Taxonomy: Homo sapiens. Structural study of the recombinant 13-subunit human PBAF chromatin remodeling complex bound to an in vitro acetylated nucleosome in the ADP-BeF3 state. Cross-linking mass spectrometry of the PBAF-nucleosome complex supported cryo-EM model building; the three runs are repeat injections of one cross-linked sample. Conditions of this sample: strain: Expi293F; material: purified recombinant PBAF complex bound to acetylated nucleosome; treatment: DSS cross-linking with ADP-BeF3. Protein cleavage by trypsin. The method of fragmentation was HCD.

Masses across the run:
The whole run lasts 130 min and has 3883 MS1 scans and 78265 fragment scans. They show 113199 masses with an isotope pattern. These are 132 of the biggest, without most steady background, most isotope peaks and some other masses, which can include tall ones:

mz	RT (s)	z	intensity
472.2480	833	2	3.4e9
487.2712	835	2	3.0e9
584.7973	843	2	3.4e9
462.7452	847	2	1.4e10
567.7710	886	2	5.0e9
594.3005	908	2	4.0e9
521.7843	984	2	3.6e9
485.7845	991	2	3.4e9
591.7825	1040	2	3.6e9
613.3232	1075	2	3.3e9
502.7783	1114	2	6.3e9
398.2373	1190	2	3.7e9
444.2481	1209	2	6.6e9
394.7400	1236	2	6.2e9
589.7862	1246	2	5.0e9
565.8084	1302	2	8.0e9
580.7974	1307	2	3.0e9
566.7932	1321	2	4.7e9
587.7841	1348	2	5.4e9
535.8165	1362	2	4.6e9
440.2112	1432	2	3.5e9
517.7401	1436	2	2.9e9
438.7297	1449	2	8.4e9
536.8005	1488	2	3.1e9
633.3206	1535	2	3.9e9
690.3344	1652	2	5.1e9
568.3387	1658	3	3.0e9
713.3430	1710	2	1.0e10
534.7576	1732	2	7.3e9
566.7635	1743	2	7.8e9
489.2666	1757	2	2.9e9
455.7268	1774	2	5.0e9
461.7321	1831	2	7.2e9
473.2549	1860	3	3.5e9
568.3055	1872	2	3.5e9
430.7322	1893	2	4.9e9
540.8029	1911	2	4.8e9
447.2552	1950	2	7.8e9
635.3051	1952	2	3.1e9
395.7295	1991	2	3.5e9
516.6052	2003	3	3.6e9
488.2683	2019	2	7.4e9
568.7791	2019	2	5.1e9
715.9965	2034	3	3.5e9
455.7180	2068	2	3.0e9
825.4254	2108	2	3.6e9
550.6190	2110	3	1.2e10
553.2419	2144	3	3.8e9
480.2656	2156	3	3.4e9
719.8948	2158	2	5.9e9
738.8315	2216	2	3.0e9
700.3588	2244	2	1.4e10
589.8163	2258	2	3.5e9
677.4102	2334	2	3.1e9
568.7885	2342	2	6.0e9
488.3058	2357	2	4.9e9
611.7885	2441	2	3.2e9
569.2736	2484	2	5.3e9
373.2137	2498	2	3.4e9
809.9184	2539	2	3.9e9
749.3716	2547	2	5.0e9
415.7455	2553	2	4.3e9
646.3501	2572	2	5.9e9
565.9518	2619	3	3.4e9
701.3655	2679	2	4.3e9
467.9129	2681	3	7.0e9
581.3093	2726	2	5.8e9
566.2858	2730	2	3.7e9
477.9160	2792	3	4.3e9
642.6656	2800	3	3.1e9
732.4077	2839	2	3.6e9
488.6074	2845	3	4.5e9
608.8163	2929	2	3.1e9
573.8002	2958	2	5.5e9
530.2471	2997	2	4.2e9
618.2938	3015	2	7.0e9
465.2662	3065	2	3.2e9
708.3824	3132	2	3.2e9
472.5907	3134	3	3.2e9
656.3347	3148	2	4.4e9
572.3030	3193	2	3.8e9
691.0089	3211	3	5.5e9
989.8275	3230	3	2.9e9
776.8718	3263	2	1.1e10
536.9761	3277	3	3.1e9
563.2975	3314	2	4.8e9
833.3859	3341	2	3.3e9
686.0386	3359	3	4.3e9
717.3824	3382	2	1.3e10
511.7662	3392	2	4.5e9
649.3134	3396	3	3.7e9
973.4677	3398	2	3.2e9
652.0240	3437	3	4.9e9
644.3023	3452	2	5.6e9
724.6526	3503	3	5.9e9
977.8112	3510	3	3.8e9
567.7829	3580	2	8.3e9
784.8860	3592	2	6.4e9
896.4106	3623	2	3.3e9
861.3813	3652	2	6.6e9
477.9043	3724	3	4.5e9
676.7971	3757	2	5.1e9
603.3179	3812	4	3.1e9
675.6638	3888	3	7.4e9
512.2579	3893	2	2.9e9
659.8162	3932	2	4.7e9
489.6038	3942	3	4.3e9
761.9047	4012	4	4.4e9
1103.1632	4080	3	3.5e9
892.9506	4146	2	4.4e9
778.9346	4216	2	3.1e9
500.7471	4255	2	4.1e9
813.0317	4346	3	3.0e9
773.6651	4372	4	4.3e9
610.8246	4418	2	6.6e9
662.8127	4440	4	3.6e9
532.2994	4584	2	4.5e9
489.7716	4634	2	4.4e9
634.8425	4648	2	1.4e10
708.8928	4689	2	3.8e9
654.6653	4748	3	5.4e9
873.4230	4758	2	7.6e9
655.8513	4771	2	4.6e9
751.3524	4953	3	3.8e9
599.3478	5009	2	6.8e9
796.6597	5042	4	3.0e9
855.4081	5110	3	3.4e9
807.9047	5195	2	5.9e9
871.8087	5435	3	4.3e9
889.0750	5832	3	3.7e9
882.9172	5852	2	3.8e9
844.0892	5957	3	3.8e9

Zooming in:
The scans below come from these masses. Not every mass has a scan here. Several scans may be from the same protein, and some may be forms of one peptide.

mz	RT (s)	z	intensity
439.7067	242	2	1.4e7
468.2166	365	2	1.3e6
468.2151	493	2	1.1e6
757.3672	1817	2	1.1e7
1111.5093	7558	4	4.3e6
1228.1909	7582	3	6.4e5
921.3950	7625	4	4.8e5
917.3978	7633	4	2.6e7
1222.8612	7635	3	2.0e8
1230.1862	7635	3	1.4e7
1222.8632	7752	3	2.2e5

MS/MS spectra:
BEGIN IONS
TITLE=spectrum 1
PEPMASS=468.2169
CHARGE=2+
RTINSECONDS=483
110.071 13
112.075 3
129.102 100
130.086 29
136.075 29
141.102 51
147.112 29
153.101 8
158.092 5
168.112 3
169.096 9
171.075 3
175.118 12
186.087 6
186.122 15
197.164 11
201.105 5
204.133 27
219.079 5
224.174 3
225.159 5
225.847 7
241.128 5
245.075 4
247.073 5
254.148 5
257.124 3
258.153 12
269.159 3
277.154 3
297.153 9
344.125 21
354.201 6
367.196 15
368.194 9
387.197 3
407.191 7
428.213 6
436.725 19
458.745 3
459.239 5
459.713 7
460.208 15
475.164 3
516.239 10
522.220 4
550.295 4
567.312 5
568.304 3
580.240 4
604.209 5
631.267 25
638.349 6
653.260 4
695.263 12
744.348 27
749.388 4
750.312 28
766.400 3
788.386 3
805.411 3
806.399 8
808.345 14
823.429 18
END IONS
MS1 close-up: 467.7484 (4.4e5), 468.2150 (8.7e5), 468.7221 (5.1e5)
Sequence: (+57.02)-KPMDMEK (60%); K(+57.02)PMDMEK (30%)
Too few site-determining ions to place the modification firmly.
Fragment ions (best match): {"y(1)-18": 129.102, "y(1)-17": 130.086, "y(1)": 147.112, "b(1)": 186.122, "y(3)": 407.191, "y(4)": 522.220, "y(5)": 653.260, "y(6)": 750.312}

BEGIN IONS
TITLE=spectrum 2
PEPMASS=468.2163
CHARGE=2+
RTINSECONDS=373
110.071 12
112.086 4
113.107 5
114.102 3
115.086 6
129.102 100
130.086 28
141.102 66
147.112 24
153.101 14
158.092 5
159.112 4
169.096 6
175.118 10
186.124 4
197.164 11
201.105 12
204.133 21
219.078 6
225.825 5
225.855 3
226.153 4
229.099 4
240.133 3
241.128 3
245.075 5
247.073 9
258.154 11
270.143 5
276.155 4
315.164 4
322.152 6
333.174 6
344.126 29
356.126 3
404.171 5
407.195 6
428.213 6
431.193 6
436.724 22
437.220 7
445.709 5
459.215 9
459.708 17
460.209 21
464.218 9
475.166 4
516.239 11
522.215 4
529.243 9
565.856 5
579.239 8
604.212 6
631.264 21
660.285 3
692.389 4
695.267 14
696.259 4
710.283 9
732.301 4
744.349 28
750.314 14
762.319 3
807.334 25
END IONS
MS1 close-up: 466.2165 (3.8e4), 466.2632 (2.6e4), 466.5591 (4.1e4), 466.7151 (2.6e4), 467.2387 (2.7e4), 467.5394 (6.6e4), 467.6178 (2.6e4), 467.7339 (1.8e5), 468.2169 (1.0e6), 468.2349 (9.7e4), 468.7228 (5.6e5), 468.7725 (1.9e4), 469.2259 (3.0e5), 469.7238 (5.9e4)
Sequence: KPMD(+57.02)MEK (30%); KPM(+57.02)DMEK (25%); (+57.02)-KPMDMEK (5%)
Too few site-determining ions to place the modification firmly.
Fragment ions (best match): {"y(1)-18": 129.102, "y(1)-17": 130.086, "y(1)": 147.112, "b(2)": 226.153, "y(2)": 276.155, "y(6)^2+": 404.171, "y(3)": 407.195, "precursor-18^2+": 459.215, "precursor-17^2+": 459.708, "b(4)": 529.243, "y(4)": 579.239, "b(5)": 660.285, "y(5)": 710.283, "y(6)": 807.334}

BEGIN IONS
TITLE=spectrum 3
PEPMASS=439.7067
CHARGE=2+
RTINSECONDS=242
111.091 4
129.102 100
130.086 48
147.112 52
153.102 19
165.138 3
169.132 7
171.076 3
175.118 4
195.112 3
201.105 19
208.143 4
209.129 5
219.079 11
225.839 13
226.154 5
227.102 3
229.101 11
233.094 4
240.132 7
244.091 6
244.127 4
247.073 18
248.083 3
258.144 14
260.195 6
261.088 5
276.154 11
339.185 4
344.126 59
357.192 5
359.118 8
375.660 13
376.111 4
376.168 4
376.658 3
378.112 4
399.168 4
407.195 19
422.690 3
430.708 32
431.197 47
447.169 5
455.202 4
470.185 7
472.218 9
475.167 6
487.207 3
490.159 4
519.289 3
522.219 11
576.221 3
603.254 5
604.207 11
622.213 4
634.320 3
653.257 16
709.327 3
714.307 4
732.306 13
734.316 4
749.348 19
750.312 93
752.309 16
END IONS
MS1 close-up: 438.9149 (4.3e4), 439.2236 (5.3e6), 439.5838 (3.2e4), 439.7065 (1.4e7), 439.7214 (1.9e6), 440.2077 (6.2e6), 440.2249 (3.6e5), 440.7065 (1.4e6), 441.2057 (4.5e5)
Sequence: KPMDMEK (99%)
Fragment ions: {"y(1)-18": 129.102, "y(1)-17": 130.086, "y(1)": 147.112, "internal PM-28": 201.105, "b(2)-18": 208.143, "b(2)-17": 209.129, "internal MD-28": 219.079, "b(2)": 226.154, "internal PM": 229.101, "internal ME-28": 233.094, "internal MD": 247.073, "y(2)-18": 258.144, "internal ME": 261.088, "y(2)": 276.154, "b(3)-18": 339.185, "internal PMD": 344.126, "b(3)": 357.192, "y(6)^2+": 375.660, "internal MDM": 378.112, "y(3)": 407.195, "precursor-17^2+": 431.197, "b(4)": 472.218, "internal PMDM": 475.167, "y(4)": 522.219, "b(5)": 603.254, "internal PMDME": 604.207, "y(5)": 653.257, "b(6)": 732.306, "y(6)": 750.312}

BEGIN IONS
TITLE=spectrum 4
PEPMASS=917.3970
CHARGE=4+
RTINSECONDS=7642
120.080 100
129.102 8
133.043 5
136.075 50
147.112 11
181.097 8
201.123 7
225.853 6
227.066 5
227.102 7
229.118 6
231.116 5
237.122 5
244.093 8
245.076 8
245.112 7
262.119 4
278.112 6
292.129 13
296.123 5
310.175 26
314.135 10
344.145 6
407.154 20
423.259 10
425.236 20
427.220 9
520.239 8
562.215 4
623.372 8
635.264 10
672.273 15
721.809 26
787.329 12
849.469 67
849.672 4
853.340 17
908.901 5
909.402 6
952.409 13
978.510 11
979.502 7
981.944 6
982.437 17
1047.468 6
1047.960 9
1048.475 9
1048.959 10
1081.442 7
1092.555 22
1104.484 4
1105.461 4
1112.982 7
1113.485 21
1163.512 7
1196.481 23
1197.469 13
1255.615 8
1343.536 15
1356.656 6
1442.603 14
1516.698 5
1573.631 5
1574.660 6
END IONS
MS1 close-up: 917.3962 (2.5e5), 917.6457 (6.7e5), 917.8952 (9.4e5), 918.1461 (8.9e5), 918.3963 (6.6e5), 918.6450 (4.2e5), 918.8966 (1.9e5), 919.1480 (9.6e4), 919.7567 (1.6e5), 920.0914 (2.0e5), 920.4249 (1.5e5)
Sequence: YQDIDSMVEDFVMMFNNAC(+57.02)TYNEPESLIYK (99%)
Fragment ions: {"imm(F)": 120.080, "y(1)-18": 129.102, "imm(C(cam))": 133.043, "imm(Y)": 136.075, "y(1)": 147.112, "internal SL": 201.123, "internal ED-18": 227.066, "internal EP": 227.102, "internal DI": 229.118, "internal MV": 231.116, "internal QD": 244.093, "internal ED": 245.076, "internal FN": 262.119, "internal YN": 278.112, "b(2)": 292.129, "internal PES-18": 296.123, "y(2)": 310.175, "internal PES": 314.135, "internal DID": 344.145, "b(3)": 407.154, "y(3)": 423.259, "y(7)^2+": 425.236, "internal PESL": 427.220, "b(4)": 520.239, "y(5)": 623.372, "b(5)": 635.264, "y(7)": 849.469, "b(7)": 853.340, "b(8)": 952.409, "y(8)": 978.510, "y(16)^2+": 981.944, "y(17)^2+": 1047.468, "b(9)": 1081.442, "y(9)": 1092.555, "y(18)-17^2+": 1104.484, "y(18)^2+": 1112.982, "b(10)": 1196.481, "y(10)": 1255.615, "b(11)": 1343.536, "y(11)": 1356.656, "b(12)": 1442.603, "y(12)": 1516.698, "b(13)": 1573.631}

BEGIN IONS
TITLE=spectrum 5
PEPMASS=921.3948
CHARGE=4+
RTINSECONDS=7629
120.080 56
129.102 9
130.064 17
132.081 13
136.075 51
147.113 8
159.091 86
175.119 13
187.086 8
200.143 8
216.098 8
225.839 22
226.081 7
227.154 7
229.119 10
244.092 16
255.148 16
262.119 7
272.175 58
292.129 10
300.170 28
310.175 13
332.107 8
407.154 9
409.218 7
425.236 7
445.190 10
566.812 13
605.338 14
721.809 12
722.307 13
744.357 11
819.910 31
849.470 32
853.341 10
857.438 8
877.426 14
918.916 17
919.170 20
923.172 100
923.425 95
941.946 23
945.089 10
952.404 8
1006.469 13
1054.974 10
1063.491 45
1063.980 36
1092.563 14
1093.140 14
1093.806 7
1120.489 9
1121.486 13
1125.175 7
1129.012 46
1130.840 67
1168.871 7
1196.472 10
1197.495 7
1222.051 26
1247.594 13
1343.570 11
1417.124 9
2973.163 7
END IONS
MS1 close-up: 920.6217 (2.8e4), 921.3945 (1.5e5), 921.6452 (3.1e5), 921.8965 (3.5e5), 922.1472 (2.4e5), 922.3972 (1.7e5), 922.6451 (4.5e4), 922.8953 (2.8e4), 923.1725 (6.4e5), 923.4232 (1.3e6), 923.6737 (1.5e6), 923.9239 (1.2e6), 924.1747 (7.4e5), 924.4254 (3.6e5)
Sequence: YQDIDSMVEDFVM(+15.99)MFNNAC(+57.02)TYNEPESLIYK (45%); YQDIDSMVEDFVMM(+15.99)FNNAC(+57.02)TYNEPESLIYK (45%)
Too few site-determining ions to place the modification firmly.
Fragment ions (best match): {"imm(F)": 120.080, "y(1)-18": 129.102, "imm(Y)": 136.075, "y(1)": 147.113, "b(2)": 292.129, "y(2)": 310.175, "b(3)": 407.154, "y(7)^2+": 425.236, "b(6)": 722.307, "y(7)": 849.470, "b(7)": 853.341, "b(8)": 952.404, "y(9)": 1092.563, "b(10)": 1196.472}

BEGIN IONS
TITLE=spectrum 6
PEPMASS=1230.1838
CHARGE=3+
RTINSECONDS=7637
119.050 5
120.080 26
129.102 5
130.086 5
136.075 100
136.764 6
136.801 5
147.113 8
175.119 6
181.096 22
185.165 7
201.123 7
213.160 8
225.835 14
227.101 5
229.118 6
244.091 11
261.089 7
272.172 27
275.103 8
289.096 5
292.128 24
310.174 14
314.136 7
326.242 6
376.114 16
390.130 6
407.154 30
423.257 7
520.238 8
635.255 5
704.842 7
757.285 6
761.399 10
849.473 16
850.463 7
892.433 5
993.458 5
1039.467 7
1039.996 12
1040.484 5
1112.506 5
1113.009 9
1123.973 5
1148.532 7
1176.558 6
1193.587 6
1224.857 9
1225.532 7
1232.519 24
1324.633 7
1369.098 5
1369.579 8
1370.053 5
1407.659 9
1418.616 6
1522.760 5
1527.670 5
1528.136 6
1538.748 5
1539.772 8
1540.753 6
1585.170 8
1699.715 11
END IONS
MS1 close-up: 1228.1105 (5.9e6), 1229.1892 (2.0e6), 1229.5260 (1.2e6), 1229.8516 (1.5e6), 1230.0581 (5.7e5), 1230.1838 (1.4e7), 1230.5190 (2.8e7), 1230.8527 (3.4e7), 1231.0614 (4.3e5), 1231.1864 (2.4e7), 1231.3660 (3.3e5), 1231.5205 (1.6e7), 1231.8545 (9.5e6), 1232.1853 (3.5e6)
Sequence: YQDIDSMVEDFVMMFNNAC(+57.02)TYNEPESLIYK, carrying a sodium ion in place of a proton (+21.982 Da) at an undetermined site (40%)
Fragment ions: {"imm(F)": 120.080, "y(1)-18": 129.102, "y(1)-17": 130.086, "imm(Y)": 136.075, "y(1)": 147.113, "internal SL": 201.123, "internal EP": 227.101, "internal DI": 229.118, "internal QD": 244.091, "b(2)-17": 275.103, "b(2)": 292.128, "y(2)": 310.174, "internal PES": 314.136, "b(3)-17": 390.130, "b(3)": 407.154, "y(3)": 423.257, "b(4)": 520.238, "b(5)": 635.255, "y(7)": 849.473, "y(18)^2+": 1113.009, "y(22)^2+": 1369.098, "y(23)^2+": 1418.616, "y(25)^2+": 1527.670, "y(26)^2+": 1585.170}

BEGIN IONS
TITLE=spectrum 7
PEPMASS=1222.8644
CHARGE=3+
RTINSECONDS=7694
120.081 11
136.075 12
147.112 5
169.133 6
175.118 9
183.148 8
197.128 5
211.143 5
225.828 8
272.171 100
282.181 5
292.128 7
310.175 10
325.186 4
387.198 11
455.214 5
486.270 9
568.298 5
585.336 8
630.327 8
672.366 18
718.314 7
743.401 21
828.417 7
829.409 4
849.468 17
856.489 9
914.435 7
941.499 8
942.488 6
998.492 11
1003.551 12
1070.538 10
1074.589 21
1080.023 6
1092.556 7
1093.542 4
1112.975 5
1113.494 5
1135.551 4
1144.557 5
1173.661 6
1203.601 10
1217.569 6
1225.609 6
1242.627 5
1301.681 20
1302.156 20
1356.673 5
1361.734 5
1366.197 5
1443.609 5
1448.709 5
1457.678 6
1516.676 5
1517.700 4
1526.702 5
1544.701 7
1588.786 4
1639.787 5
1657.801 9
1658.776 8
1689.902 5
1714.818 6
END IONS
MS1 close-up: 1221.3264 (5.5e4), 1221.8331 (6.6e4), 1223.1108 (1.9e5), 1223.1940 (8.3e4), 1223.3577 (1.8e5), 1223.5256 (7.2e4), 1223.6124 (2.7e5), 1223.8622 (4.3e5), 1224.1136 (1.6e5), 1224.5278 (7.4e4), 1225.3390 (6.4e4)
Same neutral mass as scan 4, in a different charge state. The peaks in common include scan 4's b(2), y(1), y(2), y(7), y(9), y(11) and y(18)^2+.
Sequence: YQDIDSMVEDFVMMFNNAC(+57.02)TYNEPESLIYK (90%)
Fragment ions: {"imm(F)": 120.081, "imm(Y)": 136.075, "y(1)": 147.112, "b(2)": 292.128, "y(2)": 310.175, "y(7)": 849.468, "y(9)": 1092.556, "y(18)^2+": 1112.975, "y(11)": 1356.673}

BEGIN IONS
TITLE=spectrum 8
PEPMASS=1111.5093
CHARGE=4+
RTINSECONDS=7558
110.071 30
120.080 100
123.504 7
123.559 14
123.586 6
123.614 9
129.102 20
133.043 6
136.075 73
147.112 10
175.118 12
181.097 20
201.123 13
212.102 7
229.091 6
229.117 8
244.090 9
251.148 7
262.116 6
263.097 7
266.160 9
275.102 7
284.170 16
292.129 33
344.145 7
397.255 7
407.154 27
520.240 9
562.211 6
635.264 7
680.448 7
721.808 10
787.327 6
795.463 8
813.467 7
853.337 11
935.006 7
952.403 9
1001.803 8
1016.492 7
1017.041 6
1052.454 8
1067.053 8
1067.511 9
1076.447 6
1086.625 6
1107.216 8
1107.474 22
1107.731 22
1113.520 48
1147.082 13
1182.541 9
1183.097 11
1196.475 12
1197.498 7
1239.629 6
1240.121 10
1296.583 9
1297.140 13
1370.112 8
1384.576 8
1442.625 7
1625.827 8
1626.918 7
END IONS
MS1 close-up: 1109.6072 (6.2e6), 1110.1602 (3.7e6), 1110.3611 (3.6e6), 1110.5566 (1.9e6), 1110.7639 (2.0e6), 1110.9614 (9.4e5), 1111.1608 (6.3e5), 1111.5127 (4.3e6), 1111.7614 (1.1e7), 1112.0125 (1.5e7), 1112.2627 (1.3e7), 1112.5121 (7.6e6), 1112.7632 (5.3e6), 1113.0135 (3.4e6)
Relative to scan 7, this peptide measures about 776.44 Da heavier. Shared peaks include scan 7's b(2) and y(1). Moved by the same mass: scan 7's y(2) to 1086.625 (y(9) here).
Sequence: YQDIDSMVEDFVMMFNNAC(+57.02)TYNEPESLIYKDALVLHK (99%)
Fragment ions: {"imm(H)": 110.071, "imm(F)": 120.080, "y(1)-18": 129.102, "imm(C(cam))": 133.043, "imm(Y)": 136.075, "y(1)": 147.112, "internal SL": 201.123, "internal NN": 229.091, "internal DI": 229.117, "internal QD": 244.090, "internal LH": 251.148, "internal FN": 262.116, "y(2)-18": 266.160, "b(2)-17": 275.102, "y(2)": 284.170, "b(2)": 292.129, "internal DID": 344.145, "y(3)": 397.255, "b(3)": 407.154, "b(4)": 520.240, "b(5)": 635.264, "y(6)": 680.448, "y(7)": 795.463, "y(14)^2+": 813.467, "b(7)": 853.337, "y(16)^2+": 935.006, "b(8)": 952.403, "y(18)^2+": 1067.053, "y(9)": 1086.625, "y(19)^2+": 1147.082, "b(10)": 1196.475, "y(21)^2+": 1239.629, "y(21)^2+ 13C": 1240.121, "b(12)": 1442.625}

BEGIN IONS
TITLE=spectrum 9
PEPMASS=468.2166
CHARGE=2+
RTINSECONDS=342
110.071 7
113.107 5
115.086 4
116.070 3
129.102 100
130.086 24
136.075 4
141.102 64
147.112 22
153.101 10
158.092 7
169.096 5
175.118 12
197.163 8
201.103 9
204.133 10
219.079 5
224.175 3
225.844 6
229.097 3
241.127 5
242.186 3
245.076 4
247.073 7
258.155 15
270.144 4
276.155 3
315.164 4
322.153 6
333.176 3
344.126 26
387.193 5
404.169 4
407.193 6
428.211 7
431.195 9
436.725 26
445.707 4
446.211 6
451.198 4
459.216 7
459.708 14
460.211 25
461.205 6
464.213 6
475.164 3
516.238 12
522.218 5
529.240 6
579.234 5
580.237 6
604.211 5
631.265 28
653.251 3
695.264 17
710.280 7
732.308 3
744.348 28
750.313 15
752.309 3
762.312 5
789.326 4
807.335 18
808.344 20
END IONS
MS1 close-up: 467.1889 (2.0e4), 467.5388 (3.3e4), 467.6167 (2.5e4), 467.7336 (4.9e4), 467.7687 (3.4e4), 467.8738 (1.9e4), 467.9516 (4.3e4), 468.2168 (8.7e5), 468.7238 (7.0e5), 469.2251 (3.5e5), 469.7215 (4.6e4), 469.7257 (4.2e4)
Sequence: KPM(+57.02)DMEK (30%); (+57.02)-KPMDMEK (15%); KPMDME(+57.02)K (10%); K(+57.02)PMDMEK (5%)
Too few site-determining ions to place the modification firmly.
Fragment ions (best match): {"y(1)-18": 129.102, "y(1)-17": 130.086, "y(1)": 147.112, "y(2)": 276.155, "y(6)^2+": 404.169, "y(3)": 407.193, "precursor-18^2+": 459.216, "precursor-17^2+": 459.708, "y(4)": 522.218, "b(4)": 529.240, "y(5)": 710.280, "b(6)": 789.326, "y(6)": 807.335}

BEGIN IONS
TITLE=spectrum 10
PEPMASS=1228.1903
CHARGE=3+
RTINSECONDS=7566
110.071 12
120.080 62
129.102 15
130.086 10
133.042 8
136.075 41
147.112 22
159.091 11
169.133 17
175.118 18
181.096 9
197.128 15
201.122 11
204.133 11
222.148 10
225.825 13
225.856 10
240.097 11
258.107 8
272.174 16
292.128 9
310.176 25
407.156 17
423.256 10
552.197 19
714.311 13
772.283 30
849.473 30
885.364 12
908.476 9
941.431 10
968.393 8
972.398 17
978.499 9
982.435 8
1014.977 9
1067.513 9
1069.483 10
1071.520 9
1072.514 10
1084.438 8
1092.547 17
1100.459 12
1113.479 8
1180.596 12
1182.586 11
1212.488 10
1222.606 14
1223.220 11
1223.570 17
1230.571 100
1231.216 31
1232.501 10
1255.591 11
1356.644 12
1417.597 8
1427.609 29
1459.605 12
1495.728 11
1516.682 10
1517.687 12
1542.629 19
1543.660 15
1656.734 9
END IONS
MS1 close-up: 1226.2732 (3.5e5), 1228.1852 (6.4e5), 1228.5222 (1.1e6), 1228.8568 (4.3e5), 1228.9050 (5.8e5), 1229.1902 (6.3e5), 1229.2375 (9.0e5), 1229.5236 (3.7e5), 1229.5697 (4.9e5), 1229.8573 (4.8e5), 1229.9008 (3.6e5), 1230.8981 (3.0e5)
Against scan 7, this peptide measures about 15.98 Da heavier. Shared peaks include that scan's b(2), y(1), y(2), y(7), y(9) and y(11).
Sequence: YQDIDSM(+15.99)VEDFVMMFNNAC(+57.02)TYNEPESLIYK (80%)
Fragment ions: {"imm(F)": 120.080, "y(1)-18": 129.102, "y(1)-17": 130.086, "imm(C(cam))": 133.042, "imm(Y)": 136.075, "y(1)": 147.112, "b(2)": 292.128, "y(2)": 310.176, "b(3)": 407.156, "y(3)": 423.256, "y(7)": 849.473, "b(8)": 968.393, "y(8)": 978.499, "y(9)": 1092.547, "b(10)": 1212.488, "y(10)": 1255.591, "y(11)": 1356.644, "y(12)": 1516.682, "y(12) 13C": 1517.687}

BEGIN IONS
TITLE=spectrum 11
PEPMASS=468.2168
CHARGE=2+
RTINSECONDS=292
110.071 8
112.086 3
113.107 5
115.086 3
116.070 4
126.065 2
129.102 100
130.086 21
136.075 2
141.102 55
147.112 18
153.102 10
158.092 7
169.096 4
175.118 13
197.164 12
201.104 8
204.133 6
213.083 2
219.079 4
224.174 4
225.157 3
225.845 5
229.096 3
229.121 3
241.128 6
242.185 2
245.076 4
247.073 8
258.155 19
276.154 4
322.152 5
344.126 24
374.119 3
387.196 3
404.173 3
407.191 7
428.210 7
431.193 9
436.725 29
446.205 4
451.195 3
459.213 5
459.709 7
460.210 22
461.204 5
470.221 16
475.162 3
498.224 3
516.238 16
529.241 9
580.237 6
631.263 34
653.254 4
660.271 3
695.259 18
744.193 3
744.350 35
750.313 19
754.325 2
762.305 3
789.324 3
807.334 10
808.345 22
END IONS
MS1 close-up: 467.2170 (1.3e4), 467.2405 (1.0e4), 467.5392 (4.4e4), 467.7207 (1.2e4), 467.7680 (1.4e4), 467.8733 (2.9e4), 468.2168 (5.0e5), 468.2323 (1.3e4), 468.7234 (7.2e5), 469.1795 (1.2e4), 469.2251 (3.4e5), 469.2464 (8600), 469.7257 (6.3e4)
Sequence: (+57.02)-KPMDMEK (20%); K(+57.02)PMDMEK (15%)
Too few site-determining ions to place the modification firmly.
Fragment ions (best match): {"y(1)-18": 129.102, "y(1)-17": 130.086, "y(1)": 147.112, "y(2)": 276.154, "y(3)": 407.191, "precursor-18^2+": 459.213, "precursor-17^2+": 459.709, "b(4)": 529.241, "y(5)": 653.254, "y(6)": 750.313, "b(6)": 789.324}

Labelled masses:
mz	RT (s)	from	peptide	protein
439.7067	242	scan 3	KPMDMEK	PBRM1
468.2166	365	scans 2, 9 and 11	KPM(+57.02)DMEK (only a guess)	PBRM1, if the peptide is right
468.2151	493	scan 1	(+57.02)-KPMDMEK (site uncertain)	PBRM1
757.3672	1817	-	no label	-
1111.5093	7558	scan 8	YQDIDSMVEDFVMMFNNAC(+57.02)TYNEPESLIYKDALVLHK	PBRM1
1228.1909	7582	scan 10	YQDIDSM(+15.99)VEDFVMMFNNAC(+57.02)TYNEPESLIYK (uncertain)	PBRM1, if the peptide is right
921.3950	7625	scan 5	YQDIDSMVEDFVM(+15.99)MFNNAC(+57.02)TYNEPESLIYK (site uncertain)	PBRM1
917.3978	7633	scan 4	YQDIDSMVEDFVMMFNNAC(+57.02)TYNEPESLIYK	PBRM1
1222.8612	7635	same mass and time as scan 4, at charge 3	YQDIDSMVEDFVMMFNNAC(+57.02)TYNEPESLIYK	PBRM1
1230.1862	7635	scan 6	YQDIDSMVEDFVMMFNNAC(+57.02)TYNEPESLIYK plus a sodium ion in place of a proton (+21.982 Da), site not determined (only a guess)	PBRM1, if the peptide is right
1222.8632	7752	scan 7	YQDIDSMVEDFVMMFNNAC(+57.02)TYNEPESLIYK	PBRM1

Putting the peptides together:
- Scans 1, 3, 4, 5, 7 and 8: 3 peptides of Protein polybromo-1 (PBRM1, Q86U86). These scans cover residues 702-708 and 718-754 of its 1689 residues. Scans 2, 6, 9, 10 and 11 may belong here too.